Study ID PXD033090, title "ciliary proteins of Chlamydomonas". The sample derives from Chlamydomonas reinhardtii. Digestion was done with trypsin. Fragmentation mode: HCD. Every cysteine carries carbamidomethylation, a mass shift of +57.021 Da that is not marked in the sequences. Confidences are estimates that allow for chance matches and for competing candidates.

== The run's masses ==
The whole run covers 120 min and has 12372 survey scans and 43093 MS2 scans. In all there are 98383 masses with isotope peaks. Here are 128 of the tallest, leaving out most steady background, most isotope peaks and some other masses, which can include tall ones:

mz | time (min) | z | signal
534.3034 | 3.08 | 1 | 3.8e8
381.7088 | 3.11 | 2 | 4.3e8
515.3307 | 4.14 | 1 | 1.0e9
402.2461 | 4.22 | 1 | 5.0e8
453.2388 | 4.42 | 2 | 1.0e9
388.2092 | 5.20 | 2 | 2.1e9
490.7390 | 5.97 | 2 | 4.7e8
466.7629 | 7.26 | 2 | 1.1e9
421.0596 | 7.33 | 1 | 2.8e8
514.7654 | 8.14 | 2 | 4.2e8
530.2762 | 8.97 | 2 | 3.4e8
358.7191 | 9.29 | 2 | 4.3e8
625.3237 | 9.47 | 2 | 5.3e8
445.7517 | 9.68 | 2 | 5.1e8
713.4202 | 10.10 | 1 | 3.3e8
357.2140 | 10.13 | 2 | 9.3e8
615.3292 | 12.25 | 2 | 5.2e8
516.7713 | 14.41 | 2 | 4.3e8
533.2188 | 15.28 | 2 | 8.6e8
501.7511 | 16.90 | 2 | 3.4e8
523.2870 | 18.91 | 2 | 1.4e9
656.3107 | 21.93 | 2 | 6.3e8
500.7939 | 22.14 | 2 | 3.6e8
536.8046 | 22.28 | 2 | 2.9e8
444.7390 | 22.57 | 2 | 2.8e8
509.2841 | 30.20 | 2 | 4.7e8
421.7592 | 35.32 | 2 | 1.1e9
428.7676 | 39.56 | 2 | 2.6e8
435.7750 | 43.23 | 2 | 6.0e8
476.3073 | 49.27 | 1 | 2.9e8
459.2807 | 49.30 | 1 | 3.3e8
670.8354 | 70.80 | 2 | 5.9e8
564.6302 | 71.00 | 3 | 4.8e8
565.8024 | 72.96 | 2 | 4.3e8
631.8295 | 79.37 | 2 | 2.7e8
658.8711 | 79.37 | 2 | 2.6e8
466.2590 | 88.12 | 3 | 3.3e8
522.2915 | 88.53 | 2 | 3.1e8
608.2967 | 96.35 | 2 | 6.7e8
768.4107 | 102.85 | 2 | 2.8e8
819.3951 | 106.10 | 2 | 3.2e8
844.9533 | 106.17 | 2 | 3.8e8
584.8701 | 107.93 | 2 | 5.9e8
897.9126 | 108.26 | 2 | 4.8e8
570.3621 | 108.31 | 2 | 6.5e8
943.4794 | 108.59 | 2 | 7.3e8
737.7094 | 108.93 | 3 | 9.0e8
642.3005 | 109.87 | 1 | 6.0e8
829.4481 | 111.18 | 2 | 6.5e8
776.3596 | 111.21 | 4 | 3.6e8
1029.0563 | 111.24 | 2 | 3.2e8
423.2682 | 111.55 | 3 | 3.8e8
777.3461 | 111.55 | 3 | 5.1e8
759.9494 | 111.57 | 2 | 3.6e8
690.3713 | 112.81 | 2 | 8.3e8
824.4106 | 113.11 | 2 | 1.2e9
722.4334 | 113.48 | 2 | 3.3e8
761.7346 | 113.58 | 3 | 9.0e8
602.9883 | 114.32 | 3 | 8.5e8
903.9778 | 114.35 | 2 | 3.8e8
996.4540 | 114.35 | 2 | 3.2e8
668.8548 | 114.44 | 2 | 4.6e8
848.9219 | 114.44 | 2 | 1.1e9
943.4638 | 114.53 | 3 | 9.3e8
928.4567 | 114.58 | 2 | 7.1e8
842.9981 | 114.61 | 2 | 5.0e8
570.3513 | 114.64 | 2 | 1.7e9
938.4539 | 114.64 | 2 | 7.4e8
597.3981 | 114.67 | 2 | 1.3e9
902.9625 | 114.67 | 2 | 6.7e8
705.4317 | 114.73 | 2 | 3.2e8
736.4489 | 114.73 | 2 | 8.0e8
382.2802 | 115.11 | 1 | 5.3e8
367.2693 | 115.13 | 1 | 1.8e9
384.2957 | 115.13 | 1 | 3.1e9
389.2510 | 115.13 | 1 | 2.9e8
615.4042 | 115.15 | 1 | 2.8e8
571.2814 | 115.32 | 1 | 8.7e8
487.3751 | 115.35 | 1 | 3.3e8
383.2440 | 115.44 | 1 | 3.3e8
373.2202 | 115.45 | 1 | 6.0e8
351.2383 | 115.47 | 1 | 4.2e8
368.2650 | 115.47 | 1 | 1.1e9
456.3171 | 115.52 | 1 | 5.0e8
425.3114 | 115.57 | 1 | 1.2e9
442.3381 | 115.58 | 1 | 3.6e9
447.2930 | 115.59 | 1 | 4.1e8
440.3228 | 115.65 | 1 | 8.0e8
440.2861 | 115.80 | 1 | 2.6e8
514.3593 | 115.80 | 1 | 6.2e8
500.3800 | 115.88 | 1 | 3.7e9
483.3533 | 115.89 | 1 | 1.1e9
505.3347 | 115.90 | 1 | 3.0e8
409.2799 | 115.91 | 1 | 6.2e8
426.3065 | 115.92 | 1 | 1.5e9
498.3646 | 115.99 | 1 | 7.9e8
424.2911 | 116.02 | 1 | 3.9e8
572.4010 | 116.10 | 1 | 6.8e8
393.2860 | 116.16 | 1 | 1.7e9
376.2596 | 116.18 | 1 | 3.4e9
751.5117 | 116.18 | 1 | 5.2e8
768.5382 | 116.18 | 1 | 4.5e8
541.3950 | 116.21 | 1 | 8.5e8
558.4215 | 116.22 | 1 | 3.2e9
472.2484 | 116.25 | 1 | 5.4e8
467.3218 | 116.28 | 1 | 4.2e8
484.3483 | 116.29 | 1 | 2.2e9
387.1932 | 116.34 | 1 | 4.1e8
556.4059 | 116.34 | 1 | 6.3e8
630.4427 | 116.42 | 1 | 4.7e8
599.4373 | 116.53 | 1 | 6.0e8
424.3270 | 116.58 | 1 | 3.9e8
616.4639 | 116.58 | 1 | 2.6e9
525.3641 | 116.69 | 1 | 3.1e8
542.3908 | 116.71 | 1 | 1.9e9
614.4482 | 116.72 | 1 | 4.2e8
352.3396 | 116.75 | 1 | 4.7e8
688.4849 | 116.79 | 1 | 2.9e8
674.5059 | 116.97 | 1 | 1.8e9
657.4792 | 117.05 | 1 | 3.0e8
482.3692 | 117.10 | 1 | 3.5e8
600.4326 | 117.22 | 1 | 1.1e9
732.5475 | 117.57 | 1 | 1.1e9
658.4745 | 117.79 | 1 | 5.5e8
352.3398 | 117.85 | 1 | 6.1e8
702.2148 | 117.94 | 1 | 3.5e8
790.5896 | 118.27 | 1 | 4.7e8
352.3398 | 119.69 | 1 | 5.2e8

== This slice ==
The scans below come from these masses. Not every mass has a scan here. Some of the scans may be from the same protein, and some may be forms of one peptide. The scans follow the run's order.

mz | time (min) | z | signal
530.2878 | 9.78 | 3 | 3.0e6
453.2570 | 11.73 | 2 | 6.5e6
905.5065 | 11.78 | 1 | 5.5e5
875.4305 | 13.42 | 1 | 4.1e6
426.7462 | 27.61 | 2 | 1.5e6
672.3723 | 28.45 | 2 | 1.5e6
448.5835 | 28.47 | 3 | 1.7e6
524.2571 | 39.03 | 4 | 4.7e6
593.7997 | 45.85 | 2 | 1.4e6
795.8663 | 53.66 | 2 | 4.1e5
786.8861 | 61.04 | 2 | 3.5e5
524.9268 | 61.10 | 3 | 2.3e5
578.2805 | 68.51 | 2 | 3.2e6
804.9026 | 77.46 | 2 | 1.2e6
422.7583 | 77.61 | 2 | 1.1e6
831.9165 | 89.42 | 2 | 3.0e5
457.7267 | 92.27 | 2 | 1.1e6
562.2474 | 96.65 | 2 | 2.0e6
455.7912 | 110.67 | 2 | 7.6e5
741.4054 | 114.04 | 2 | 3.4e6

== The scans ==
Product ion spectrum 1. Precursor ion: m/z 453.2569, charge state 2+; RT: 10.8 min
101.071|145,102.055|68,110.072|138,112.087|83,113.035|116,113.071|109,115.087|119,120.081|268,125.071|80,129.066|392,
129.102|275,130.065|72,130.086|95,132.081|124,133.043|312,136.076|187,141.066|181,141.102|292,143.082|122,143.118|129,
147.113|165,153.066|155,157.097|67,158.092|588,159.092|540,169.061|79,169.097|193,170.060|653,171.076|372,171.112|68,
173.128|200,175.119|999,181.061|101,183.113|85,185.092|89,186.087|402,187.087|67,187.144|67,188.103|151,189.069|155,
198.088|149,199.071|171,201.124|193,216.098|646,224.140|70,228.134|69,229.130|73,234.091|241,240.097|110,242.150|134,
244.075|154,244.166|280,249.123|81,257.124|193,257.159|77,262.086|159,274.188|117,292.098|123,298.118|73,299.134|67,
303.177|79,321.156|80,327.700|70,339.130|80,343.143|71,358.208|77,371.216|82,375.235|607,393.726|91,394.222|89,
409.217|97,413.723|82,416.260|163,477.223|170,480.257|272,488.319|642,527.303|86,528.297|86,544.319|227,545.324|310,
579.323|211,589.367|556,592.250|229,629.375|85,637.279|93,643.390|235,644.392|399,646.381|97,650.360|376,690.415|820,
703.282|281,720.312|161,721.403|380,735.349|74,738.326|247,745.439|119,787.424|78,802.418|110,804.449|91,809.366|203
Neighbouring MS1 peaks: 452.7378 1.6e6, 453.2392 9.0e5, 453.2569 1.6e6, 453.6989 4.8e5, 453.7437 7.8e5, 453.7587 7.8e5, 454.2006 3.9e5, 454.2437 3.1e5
Possible identities:
1. TNTTITVR (confidence 0.99)
Fragment ions: 112.087 = immonium R-NH3 | 158.092 = y1-NH3+ | 175.119 = y1+ | 188.103 = a2+ | 198.088 = b2-H2O+ | 199.071 = b2-NH3+ | 216.098 = b2+ | 257.159 = y2-NH3+ | 274.188 = y2+ | 299.134 = b3-H2O+ | 358.208 = y3-NH3+ | 375.235 = y3+ | 393.726 = y7-H2O++ | 394.222 = y7-NH3++ | 488.319 = y4+ | 589.367 = y5+ | 690.415 = y6+ | 787.424 = y7-NH3+

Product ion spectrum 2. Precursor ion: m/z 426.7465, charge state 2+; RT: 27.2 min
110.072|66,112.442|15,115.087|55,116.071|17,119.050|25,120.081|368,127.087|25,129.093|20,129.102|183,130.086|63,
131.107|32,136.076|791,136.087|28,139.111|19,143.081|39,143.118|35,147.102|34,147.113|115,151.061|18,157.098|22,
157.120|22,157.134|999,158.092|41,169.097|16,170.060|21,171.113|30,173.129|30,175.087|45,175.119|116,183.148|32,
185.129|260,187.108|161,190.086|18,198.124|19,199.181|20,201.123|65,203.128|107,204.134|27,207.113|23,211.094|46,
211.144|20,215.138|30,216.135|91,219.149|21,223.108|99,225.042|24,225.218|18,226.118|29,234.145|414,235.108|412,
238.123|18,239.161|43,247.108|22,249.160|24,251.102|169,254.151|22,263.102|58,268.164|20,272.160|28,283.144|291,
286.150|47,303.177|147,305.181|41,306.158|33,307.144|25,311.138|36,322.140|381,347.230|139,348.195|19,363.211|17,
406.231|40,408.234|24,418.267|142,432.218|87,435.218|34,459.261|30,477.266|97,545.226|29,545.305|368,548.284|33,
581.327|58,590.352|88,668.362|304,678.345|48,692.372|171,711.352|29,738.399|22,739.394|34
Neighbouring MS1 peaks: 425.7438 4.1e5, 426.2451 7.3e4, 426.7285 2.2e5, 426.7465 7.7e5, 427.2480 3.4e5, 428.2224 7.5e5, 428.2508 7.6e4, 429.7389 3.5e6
Possible identities:
1. ALSYALSK (confidence 0.99)
Fragment ions: 129.102 = y1-H2O+ | 130.086 = y1-NH3+ | 136.076 = immonium Y | 147.113 = y1+ | 157.134 = a2+ | 185.129 = b2+ | 201.123 = y4-NH3++ | 207.113 = internal-YA-CO | 216.135 = y2-H2O+ | 223.108 = internal-SY-CO | 234.145 = y2+ | 235.108 = internal-YA | 251.102 = internal-SY | 254.151 = b3-H2O+ | 272.160 = b3+ | 322.140 = internal-SYA | 347.230 = y3+ | 418.267 = y4+ | 435.218 = b4+ | 581.327 = y5+ | 668.362 = y6+

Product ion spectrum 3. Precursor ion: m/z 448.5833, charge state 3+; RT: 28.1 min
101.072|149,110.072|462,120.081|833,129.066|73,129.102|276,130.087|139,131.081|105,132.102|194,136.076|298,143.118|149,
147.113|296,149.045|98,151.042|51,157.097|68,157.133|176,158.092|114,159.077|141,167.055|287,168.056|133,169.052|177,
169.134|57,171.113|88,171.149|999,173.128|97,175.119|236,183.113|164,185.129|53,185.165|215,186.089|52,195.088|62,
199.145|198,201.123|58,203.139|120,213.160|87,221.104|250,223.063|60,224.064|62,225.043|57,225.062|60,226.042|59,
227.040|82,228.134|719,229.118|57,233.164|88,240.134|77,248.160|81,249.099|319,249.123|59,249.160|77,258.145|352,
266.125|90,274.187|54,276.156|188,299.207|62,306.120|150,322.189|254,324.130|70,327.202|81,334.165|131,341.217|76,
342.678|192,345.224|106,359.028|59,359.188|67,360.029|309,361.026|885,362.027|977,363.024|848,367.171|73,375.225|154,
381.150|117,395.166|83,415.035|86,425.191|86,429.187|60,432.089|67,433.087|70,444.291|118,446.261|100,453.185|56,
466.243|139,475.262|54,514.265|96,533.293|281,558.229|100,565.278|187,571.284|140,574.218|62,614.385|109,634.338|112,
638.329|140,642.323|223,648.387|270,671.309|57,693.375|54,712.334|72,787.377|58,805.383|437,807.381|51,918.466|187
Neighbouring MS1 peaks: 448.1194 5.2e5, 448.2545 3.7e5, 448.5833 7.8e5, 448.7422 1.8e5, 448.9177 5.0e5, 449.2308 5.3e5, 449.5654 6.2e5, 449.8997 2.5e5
Possible identities:
1. VVGAVIYAGHETK (confidence 0.99)
Fragment ions: 110.072 = immonium H | 129.102 = y1-H2O+ | 130.087 = y1-NH3+ | 136.076 = immonium Y | 147.113 = y1+ | 171.149 = a2+ | 199.145 = b2+ | 228.134 = internal-VGA | 248.160 = y2+ | 249.123 = y4-NH3++ | 266.125 = internal-AGH | 299.207 = a4+ | 306.120 = internal-GHE-H2O | 324.130 = internal-GHE | 327.202 = b4+ | 341.217 = internal-GAVI | 359.188 = y3-H2O+ | 395.166 = internal-AGHE | 429.187 = internal-YAGH | 475.262 = b10-H2O++ | 514.265 = y4+ | 571.284 = y5+ | 642.323 = y6+ | 787.377 = y7-H2O+ | 805.383 = y7+ | 918.466 = y8+
Likely co-fragmented peptide: AIHQDFTSAVEK, 3+, precursor 449.23. Ions: 185.129 = b2+ | 276.156 = y2+ | 322.189 = b3+ | 375.225 = y3+ | 446.261 = y4+ | 533.293 = y5+ | 634.338 = y6+

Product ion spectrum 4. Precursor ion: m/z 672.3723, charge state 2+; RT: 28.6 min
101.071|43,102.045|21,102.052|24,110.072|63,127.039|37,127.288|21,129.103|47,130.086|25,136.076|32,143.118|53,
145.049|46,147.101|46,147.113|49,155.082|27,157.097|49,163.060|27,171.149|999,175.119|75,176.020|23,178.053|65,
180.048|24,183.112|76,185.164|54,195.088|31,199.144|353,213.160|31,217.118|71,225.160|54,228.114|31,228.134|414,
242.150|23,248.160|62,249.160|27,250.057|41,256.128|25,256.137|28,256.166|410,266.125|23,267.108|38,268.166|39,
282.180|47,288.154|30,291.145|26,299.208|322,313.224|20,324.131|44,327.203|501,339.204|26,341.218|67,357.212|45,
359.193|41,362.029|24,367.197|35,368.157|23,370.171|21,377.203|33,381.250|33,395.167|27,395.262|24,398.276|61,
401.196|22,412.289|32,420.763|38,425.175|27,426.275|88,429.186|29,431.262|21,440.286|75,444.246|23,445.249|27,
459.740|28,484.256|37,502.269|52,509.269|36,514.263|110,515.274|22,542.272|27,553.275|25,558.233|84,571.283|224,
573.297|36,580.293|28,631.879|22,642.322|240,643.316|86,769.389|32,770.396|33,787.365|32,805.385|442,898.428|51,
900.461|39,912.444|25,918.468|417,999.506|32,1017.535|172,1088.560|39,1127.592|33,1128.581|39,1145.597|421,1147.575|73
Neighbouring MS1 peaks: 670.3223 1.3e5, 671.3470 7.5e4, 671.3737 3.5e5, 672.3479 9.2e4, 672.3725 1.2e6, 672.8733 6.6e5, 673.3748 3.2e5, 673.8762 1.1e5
Same neutral mass as scan 3, in a different charge state. Recurring here: scan 3's b4+, y1+, y2+, y4+, y5+, y6+, y7+ and y8+.
Possible identities:
1. VVGAVIYAGHETK (confidence 0.99)
Fragment ions: 110.072 = immonium H | 129.103 = y1-H2O+ | 130.086 = y1-NH3+ | 136.076 = immonium Y | 147.113 = y1+ | 157.097 = internal-VG | 171.149 = a2+ | 185.164 = internal-VI-CO | 195.088 = internal-GH | 199.144 = b2+ | 213.160 = internal-VI | 228.134 = internal-VGA | 248.160 = y2+ | 256.166 = b3+ | 266.125 = internal-AGH | 267.108 = internal-HE | 299.208 = a4+ | 324.131 = internal-GHE | 327.203 = b4+ | 341.218 = internal-GAVI | 359.193 = y3-H2O+ | 368.157 = internal-HET | 377.203 = y3+ | 395.167 = internal-AGHE | 398.276 = a5+ | 425.175 = internal-GHET | 426.275 = b5+ | 429.186 = internal-YAGH | 459.740 = y8++ | 509.269 = y9++ | 514.263 = y4+ | 553.275 = y5-H2O+ | 571.283 = y5+ | 573.297 = y11++ | 642.322 = y6+ | 805.385 = y7+ | 900.461 = y8-H2O+ | 918.468 = y8+ | 1017.535 = y9+ | 1127.592 = y11-H2O+ | 1145.597 = y11+

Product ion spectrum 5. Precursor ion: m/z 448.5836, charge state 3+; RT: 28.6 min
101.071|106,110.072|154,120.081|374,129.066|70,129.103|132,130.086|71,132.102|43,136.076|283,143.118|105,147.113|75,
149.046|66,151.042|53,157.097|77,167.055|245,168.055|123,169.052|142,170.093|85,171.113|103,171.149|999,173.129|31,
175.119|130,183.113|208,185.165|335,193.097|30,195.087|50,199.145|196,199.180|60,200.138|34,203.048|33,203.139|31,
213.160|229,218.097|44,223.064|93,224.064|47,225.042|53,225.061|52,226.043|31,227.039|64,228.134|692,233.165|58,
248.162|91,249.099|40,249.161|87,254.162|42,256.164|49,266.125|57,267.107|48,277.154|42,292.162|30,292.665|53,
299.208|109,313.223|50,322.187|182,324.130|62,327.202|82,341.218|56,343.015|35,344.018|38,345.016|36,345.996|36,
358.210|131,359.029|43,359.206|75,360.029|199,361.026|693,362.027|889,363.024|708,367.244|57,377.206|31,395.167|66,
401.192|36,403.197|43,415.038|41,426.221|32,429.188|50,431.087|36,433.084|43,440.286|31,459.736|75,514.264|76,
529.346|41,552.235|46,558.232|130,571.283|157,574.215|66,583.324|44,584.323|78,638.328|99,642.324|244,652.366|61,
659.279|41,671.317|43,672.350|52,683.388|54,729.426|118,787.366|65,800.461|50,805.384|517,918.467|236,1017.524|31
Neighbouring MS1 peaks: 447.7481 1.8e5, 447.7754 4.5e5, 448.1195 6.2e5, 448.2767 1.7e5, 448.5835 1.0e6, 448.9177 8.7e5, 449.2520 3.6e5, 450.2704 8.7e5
The same precursor as scan 3. Recurring here: that scan's b4+, y1+, y2+, y4+, y5+, y6+, y7+ and y8+.
Possible identities:
1. VVGAVIYAGHETK (confidence 0.99)
Fragment ions: 110.072 = immonium H | 129.103 = y1-H2O+ | 130.086 = y1-NH3+ | 136.076 = immonium Y | 147.113 = y1+ | 171.149 = a2+ | 199.145 = b2+ | 228.134 = internal-VGA | 248.162 = y2+ | 256.164 = b3+ | 266.125 = internal-AGH | 299.208 = a4+ | 324.130 = internal-GHE | 327.202 = b4+ | 341.218 = internal-GAVI | 377.206 = y3+ | 395.167 = internal-AGHE | 403.197 = y7++ | 429.188 = internal-YAGH | 459.736 = y8++ | 514.264 = y4+ | 571.283 = y5+ | 642.324 = y6+ | 787.366 = y7-H2O+ | 805.384 = y7+ | 918.467 = y8+ | 1017.524 = y9+

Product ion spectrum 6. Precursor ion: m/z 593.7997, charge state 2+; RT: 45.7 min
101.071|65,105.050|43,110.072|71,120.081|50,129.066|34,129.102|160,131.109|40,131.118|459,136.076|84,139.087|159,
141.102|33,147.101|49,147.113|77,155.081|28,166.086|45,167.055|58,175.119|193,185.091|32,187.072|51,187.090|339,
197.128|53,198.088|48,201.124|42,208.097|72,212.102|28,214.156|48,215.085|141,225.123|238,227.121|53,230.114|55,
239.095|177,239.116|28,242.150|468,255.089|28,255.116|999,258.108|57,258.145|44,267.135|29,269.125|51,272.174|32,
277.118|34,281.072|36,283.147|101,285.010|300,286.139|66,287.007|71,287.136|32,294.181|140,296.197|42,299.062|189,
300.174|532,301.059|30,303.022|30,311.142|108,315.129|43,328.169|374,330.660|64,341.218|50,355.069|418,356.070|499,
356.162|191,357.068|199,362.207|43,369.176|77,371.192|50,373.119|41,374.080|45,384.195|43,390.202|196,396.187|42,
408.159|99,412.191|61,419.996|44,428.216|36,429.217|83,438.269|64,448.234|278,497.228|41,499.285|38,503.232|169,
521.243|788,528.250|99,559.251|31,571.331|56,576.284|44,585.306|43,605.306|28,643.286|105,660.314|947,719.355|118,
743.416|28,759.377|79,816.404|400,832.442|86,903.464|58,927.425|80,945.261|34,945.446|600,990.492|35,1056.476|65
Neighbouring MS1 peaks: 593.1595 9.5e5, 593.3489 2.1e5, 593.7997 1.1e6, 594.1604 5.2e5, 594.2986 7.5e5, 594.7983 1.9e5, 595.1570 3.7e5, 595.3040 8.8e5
Possible identities:
1. LQEGVPDCIR (confidence 0.99)
Fragment ions: 101.071 = immonium Q | 175.119 = y1+ | 214.156 = a2+ | 225.123 = b2-NH3+ | 242.150 = b2+ | 286.139 = internal-EGV | 315.129 = internal-QEG | 330.660 = y5++ | 369.176 = internal-GVPD | 371.192 = b3+ | 373.119 = internal-PDC | 428.216 = b4+ | 448.234 = y3+ | 528.250 = y9-H2O++ | 643.286 = y5-NH3+ | 660.314 = y5+ | 759.377 = y6+ | 816.404 = y7+ | 945.446 = y8+ | 1056.476 = y9-NH3+

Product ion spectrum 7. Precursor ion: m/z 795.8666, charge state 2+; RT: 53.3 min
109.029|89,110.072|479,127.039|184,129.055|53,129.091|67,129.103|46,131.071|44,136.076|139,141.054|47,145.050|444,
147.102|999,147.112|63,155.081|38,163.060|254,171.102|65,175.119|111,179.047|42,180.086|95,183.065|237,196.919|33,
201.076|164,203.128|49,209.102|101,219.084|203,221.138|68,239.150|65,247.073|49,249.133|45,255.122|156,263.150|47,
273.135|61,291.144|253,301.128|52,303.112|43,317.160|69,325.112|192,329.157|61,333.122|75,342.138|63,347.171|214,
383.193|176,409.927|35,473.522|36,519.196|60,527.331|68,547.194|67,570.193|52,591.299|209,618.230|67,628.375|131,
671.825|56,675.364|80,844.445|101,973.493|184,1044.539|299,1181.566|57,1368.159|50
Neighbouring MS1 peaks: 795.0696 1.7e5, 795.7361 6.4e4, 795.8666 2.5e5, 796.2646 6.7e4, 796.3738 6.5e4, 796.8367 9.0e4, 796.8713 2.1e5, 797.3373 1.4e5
Possible identities:
1. DMYHAETDTPALAR (confidence 0.99)
Fragment ions: 110.072 = immonium H | 136.076 = immonium Y | 175.119 = y1+ | 219.084 = a2+ | 247.073 = b2+ | 527.331 = y5+ | 547.194 = b4+ | 591.299 = y11++ | 618.230 = b5+ | 628.375 = y6+ | 844.445 = y8+ | 973.493 = y9+ | 1044.539 = y10+

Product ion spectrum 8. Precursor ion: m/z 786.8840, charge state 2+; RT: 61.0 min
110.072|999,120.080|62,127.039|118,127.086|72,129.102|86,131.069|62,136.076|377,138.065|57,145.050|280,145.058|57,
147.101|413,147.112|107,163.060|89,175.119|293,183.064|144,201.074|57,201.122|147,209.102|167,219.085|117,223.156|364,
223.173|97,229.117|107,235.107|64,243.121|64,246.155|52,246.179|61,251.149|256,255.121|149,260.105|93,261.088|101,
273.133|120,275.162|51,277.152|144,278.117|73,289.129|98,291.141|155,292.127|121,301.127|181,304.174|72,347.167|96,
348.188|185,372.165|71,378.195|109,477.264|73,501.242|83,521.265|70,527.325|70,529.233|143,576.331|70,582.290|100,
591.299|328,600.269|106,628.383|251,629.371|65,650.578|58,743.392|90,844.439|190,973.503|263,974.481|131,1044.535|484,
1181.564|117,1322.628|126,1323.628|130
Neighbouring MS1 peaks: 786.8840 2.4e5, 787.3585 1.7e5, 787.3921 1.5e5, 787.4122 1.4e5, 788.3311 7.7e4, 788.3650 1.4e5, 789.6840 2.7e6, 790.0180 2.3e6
Possible identities:
1. DIYHAETDTPALAR (confidence 0.90)
Fragment ions: 110.072 = immonium H | 136.076 = immonium Y | 175.119 = y1+ | 201.122 = a2+ | 209.102 = internal-HA | 229.117 = b2+ | 246.155 = y2+ | 273.133 = internal-YH-CO | 277.152 = internal-IY | 301.127 = internal-YH | 372.165 = internal-YHA | 501.242 = a4+ | 527.325 = y5+ | 529.233 = b4+ | 582.290 = y11-H2O++ | 591.299 = y11++ | 600.269 = b5+ | 628.383 = y6+ | 743.392 = y7+ | 844.439 = y8+ | 973.503 = y9+ | 1044.535 = y10+ | 1181.564 = y11+

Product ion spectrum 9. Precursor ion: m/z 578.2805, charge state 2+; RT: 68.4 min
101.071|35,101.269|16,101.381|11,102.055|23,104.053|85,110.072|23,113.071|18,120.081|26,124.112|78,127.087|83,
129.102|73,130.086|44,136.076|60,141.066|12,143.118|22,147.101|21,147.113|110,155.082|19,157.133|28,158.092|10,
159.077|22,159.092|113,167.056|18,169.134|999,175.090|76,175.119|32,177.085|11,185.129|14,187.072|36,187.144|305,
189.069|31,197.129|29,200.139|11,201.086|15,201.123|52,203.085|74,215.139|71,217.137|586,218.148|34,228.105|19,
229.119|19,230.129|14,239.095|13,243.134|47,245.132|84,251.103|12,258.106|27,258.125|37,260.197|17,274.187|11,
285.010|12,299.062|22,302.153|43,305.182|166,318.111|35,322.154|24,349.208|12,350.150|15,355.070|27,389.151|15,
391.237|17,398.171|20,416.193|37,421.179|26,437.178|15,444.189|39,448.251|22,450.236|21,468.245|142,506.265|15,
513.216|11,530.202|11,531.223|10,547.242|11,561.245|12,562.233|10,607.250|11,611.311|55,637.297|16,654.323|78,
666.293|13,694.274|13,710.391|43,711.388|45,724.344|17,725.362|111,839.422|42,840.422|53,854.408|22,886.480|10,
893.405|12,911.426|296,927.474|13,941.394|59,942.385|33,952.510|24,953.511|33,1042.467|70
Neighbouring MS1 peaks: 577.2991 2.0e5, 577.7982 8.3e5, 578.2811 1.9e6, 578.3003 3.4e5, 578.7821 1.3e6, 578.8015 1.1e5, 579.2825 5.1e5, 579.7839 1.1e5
Possible identities:
1. LMGEAWYSAK (confidence 0.99)
Fragment ions: 102.055 = immonium E | 104.053 = immonium M | 129.102 = y1-H2O+ | 130.086 = y1-NH3+ | 136.076 = immonium Y | 147.113 = y1+ | 159.092 = immonium W | 200.139 = y2-H2O+ | 201.123 = y2-NH3+ | 217.137 = a2+ | 218.148 = y2+ | 245.132 = b2+ | 258.106 = internal-GEA | 302.153 = b3+ | 305.182 = y3+ | 318.111 = internal-MGE | 389.151 = internal-MGEA | 437.178 = internal-WYS | 444.189 = internal-GEAW | 450.236 = y4-H2O+ | 468.245 = y4+ | 637.297 = y5-NH3+ | 654.323 = y5+ | 725.362 = y6+ | 854.408 = y7+ | 911.426 = y8+ | 1042.467 = y9+

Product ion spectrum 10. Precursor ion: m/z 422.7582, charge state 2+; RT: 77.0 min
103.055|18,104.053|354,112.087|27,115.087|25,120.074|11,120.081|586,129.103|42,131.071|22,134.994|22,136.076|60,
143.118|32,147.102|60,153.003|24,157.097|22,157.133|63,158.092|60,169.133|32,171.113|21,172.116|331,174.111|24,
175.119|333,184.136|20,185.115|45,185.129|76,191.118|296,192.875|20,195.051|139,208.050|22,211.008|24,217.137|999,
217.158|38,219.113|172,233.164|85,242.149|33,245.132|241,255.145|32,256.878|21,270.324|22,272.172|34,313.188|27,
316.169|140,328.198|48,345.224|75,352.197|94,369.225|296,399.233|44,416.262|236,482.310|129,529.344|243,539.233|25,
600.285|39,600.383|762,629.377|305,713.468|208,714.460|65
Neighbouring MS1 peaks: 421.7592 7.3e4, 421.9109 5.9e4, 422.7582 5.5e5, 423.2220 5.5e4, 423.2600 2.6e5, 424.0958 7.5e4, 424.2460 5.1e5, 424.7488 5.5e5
Possible identities:
1. MLALAGIR (confidence 0.99)
Fragment ions: 104.053 = immonium M | 112.087 = immonium R-NH3 | 143.118 = internal-GI-CO | 157.133 = internal-LA-CO | 158.092 = y1-NH3+ | 171.113 = internal-GI | 175.119 = y1+ | 185.129 = internal-LA | 217.137 = a2+ | 242.149 = internal-LAG | 245.132 = b2+ | 313.188 = internal-ALAG | 316.169 = b3+ | 328.198 = y3-NH3+ | 345.224 = y3+ | 399.233 = y4-NH3+ | 416.262 = y4+ | 529.344 = y5+ | 600.383 = y6+ | 713.468 = y7+

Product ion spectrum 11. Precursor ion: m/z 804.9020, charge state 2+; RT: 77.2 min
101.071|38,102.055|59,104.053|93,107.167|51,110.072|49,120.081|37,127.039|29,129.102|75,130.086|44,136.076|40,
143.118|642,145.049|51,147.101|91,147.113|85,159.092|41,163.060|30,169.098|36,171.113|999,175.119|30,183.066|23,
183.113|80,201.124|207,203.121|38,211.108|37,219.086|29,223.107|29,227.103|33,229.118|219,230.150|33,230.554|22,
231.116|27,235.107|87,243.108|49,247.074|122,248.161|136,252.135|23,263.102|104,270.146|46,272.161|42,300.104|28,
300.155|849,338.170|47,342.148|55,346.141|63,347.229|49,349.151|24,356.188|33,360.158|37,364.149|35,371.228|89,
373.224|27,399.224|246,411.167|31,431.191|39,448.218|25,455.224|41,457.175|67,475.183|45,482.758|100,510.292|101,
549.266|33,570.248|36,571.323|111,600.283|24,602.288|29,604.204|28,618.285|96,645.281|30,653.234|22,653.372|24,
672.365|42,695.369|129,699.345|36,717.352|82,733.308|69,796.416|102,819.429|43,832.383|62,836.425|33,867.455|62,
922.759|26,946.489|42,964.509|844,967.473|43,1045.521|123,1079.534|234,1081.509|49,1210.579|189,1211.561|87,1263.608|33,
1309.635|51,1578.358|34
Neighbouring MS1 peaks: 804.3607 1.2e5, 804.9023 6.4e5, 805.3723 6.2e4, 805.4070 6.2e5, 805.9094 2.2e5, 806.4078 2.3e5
Possible identities:
1. AVEVMDPATGQYVTK (confidence 0.99)
Fragment ions: 101.071 = immonium Q | 102.055 = immonium E | 104.053 = immonium M | 129.102 = y1-H2O+ | 130.086 = y1-NH3+ | 136.076 = immonium Y | 143.118 = a2+ | 147.113 = y1+ | 169.098 = internal-PA | 171.113 = b2+ | 183.113 = internal-VT-H2O | 201.124 = internal-VT | 203.121 = internal-VM-CO | 211.108 = internal-VE-H2O | 229.118 = internal-VE | 230.150 = y2-H2O+ | 231.116 = internal-VM | 247.074 = internal-MD | 248.161 = y2+ | 252.135 = internal-PAT-H2O | 270.146 = internal-PAT | 272.161 = a3+ | 300.155 = b3+ | 342.148 = internal-EVM-H2O | 346.141 = internal-VMD | 347.229 = y3+ | 349.151 = internal-GQY | 360.158 = internal-EVM | 371.228 = a4+ | 399.224 = b4+ | 448.218 = internal-GQYV | 455.224 = internal-PATGQ | 475.183 = internal-EVMD | 482.758 = y9++ | 510.292 = y4+ | 618.285 = internal-PATGQY | 695.369 = y6+ | 796.416 = y7+ | 867.455 = y8+ | 946.489 = y9-H2O+ | 964.509 = y9+ | 1079.534 = y10+ | 1210.579 = y11+ | 1309.635 = y12+

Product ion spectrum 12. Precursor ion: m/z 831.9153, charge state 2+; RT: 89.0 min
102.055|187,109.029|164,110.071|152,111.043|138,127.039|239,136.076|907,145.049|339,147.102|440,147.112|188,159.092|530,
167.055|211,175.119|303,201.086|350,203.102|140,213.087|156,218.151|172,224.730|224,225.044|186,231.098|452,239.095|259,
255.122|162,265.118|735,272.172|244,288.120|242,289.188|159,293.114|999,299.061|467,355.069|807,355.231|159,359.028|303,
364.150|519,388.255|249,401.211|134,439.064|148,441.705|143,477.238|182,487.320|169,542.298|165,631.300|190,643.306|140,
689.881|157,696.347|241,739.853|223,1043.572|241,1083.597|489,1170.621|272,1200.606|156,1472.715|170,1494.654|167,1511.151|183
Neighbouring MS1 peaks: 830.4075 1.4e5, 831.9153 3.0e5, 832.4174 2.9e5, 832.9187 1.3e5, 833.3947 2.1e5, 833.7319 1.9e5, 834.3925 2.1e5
Possible identities:
1. YEAESPDEAALVVAAK (confidence 0.99)
Fragment ions: 102.055 = immonium E | 136.076 = immonium Y | 147.112 = y1+ | 218.151 = y2+ | 265.118 = a2+ | 288.120 = internal-AES | 289.188 = y3+ | 293.114 = b2+ | 355.231 = internal-AALV | 364.150 = b3+ | 388.255 = y4+ | 487.320 = y5+ | 542.298 = y11++ | 1083.597 = y11+ | 1170.621 = y12+

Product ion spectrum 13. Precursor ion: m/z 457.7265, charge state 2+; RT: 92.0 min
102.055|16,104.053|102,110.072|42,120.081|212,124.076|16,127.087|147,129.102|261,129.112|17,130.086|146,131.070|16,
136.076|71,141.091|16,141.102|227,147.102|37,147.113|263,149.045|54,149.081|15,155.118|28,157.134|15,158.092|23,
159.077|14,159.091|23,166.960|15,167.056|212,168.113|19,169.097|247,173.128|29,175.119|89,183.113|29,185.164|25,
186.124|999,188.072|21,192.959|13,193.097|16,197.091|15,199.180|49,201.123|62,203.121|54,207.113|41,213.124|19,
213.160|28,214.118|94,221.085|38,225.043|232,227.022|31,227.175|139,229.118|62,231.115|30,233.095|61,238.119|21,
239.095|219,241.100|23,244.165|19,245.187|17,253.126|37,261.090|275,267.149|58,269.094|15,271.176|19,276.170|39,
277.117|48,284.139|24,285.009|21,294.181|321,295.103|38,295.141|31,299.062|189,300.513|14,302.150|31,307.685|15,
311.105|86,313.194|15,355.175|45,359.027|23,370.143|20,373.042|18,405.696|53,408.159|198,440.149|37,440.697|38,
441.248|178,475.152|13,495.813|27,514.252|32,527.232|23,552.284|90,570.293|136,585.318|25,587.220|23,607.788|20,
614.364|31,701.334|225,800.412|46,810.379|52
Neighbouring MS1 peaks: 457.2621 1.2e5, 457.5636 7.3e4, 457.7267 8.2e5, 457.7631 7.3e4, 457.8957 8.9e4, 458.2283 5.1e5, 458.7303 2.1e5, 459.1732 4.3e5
Possible identities:
1. NVMEFFK (confidence 0.99)
Fragment ions: 102.055 = immonium E | 104.053 = immonium M | 120.081 = immonium F | 129.102 = y1-H2O+ | 130.086 = y1-NH3+ | 147.113 = y1+ | 186.124 = a2+ | 197.091 = b2-NH3+ | 214.118 = b2+ | 276.170 = y2-H2O+ | 294.181 = y2+ | 408.159 = internal-MEF | 441.248 = y3+ | 552.284 = y4-H2O+ | 570.293 = y4+ | 701.334 = y5+

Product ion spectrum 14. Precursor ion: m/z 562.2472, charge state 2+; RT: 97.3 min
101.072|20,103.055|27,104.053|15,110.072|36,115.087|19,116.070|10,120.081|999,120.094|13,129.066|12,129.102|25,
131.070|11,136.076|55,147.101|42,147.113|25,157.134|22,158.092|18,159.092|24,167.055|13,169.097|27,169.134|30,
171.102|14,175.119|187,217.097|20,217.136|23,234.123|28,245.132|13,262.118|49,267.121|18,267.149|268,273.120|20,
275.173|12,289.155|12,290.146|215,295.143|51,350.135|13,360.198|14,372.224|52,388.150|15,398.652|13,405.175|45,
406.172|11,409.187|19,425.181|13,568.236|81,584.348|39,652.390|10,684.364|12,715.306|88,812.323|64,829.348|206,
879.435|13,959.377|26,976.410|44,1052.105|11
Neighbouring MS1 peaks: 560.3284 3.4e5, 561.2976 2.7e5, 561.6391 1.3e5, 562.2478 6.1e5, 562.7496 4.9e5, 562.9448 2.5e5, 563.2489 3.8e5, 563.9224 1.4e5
Possible identities:
1. FFNFYDDR (confidence 0.99)
Fragment ions: 120.081 = immonium F | 136.076 = immonium Y | 158.092 = y1-NH3+ | 175.119 = y1+ | 234.123 = internal-FN-CO | 262.118 = internal-FN | 267.149 = a2+ | 273.120 = y2-NH3+ | 290.146 = y2+ | 295.143 = b2+ | 388.150 = y3-NH3+ | 405.175 = y3+ | 406.172 = y6-H2O++ | 409.187 = b3+ | 425.181 = internal-NFY | 568.236 = y4+ | 715.306 = y5+ | 812.323 = y6-NH3+ | 829.348 = y6+ | 976.410 = y7+

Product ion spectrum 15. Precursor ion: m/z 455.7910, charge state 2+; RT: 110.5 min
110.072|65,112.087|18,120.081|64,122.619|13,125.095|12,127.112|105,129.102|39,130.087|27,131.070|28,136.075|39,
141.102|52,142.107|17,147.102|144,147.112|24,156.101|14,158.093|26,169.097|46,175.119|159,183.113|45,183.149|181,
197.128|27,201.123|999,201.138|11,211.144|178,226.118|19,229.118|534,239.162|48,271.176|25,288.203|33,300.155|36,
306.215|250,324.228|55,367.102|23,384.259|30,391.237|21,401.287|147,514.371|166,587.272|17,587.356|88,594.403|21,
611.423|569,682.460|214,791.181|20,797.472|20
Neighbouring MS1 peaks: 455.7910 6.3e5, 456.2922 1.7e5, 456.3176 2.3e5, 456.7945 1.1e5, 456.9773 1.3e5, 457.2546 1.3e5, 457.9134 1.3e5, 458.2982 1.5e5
Possible identities:
1. DLAPLLLR (confidence 0.99)
Fragment ions: 112.087 = immonium R-NH3 | 141.102 = internal-AP-CO | 158.093 = y1-NH3+ | 169.097 = internal-AP | 175.119 = y1+ | 183.149 = internal-PL-CO | 201.123 = a2+ | 211.144 = internal-PL | 229.118 = b2+ | 271.176 = y2-NH3+ | 288.203 = y2+ | 300.155 = b3+ | 306.215 = y5++ | 324.228 = internal-PLL | 384.259 = y3-NH3+ | 401.287 = y3+ | 514.371 = y4+ | 594.403 = y5-NH3+ | 611.423 = y5+ | 682.460 = y6+

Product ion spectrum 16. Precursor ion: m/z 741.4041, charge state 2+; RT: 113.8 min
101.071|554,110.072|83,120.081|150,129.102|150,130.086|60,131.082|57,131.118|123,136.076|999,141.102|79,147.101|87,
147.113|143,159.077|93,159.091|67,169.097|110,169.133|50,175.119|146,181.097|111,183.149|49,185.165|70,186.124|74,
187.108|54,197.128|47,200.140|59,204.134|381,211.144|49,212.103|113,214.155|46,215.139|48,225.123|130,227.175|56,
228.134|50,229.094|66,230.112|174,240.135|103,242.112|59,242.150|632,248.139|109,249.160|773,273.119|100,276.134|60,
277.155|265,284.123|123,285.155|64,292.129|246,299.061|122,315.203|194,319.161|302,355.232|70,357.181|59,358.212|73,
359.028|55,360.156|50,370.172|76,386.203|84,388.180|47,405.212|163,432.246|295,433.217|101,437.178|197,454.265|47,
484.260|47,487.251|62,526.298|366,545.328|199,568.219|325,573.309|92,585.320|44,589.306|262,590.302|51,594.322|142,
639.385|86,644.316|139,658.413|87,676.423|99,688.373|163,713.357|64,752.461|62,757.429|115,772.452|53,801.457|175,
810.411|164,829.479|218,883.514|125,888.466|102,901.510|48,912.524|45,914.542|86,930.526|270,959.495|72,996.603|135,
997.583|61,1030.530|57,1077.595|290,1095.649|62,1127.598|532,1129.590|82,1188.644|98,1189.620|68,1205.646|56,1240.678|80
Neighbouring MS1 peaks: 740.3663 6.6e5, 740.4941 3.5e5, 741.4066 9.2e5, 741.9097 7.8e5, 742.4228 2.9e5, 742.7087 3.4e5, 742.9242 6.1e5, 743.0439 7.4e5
Possible identities:
1. LYQFTGNLLLDGK (confidence 0.99)
Fragment ions: 101.071 = immonium Q | 120.081 = immonium F | 129.102 = y1-H2O+ | 130.086 = y1-NH3+ | 136.076 = immonium Y | 147.113 = y1+ | 186.124 = y2-H2O+ | 187.108 = y2-NH3+ | 204.134 = y2+ | 249.160 = a2+ | 273.119 = internal-TGN | 277.155 = b2+ | 285.155 = internal-GNL | 319.161 = y3+ | 386.203 = internal-TGNL | 405.212 = b3+ | 432.246 = y4+ | 545.328 = y5+ | 594.322 = y11-H2O++ | 658.413 = y6+ | 772.452 = y7+ | 829.479 = y8+ | 930.526 = y9+ | 1077.595 = y10+ | 1205.646 = y11+
Likely co-fragmented peptide: SATQVIMLLPNPAK, 2+, precursor 741.92. Ions: 159.077 = b2+ | 315.203 = y3+ | 388.180 = b4+ | 487.251 = b5+ | 526.298 = y5+ | 639.385 = y6+

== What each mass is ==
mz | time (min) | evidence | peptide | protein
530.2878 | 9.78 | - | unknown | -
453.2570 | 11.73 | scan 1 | TNTTITVR | Phospholipid-transporting ATPase (A0A2K3D560)
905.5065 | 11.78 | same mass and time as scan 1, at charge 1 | TNTTITVR | Phospholipid-transporting ATPase (A0A2K3D560)
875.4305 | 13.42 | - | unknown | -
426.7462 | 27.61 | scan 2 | ALSYALSK | Phospholipid-transporting ATPase (A0A2K3D560)
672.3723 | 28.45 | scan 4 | VVGAVIYAGHETK | Phospholipid-transporting ATPase (A0A2K3D560)
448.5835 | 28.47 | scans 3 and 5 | VVGAVIYAGHETK | Phospholipid-transporting ATPase (A0A2K3D560)
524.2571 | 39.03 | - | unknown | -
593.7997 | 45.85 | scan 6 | LQEGVPDCIR | Phospholipid-transporting ATPase (A0A2K3D560)
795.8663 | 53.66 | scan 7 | DMYHAETDTPALAR | Phospholipid-transporting ATPase (A0A2K3D560)
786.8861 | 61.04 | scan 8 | DIYHAETDTPALAR | a variant or close relative of Phospholipid-transporting ATPase (A0A2K3D560)
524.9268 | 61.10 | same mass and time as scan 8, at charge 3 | DIYHAETDTPALAR | a variant or close relative of Phospholipid-transporting ATPase (A0A2K3D560)
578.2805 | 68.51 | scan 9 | LMGEAWYSAK | Phospholipid-transporting ATPase (A0A2K3D560)
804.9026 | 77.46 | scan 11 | AVEVMDPATGQYVTK | Phospholipid-transporting ATPase (A0A2K3D560)
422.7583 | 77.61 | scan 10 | MLALAGIR | Phospholipid-transporting ATPase (A0A2K3D560)
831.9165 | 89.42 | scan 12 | YEAESPDEAALVVAAK | Phospholipid-transporting ATPase (A0A2K3D560)
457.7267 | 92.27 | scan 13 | NVMEFFK | Phospholipid-transporting ATPase (A0A2K3D560)
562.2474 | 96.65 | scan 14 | FFNFYDDR | Phospholipid-transporting ATPase (A0A2K3D560)
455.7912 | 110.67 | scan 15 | DLAPLLLR | a variant or close relative of Phospholipid-transporting ATPase (A0A2K3D560)
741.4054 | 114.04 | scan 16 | LYQFTGNLLLDGK | Phospholipid-transporting ATPase (A0A2K3D560)

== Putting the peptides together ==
- Scans 1, 2, 3, 4, 5, 6, 7, 8, 9, 10, 11, 12, 13, 14, 15 and 16: 14 peptides of Phospholipid-transporting ATPase (CHLRE_12g536000v5, A0A2K3D560) or of its close relatives.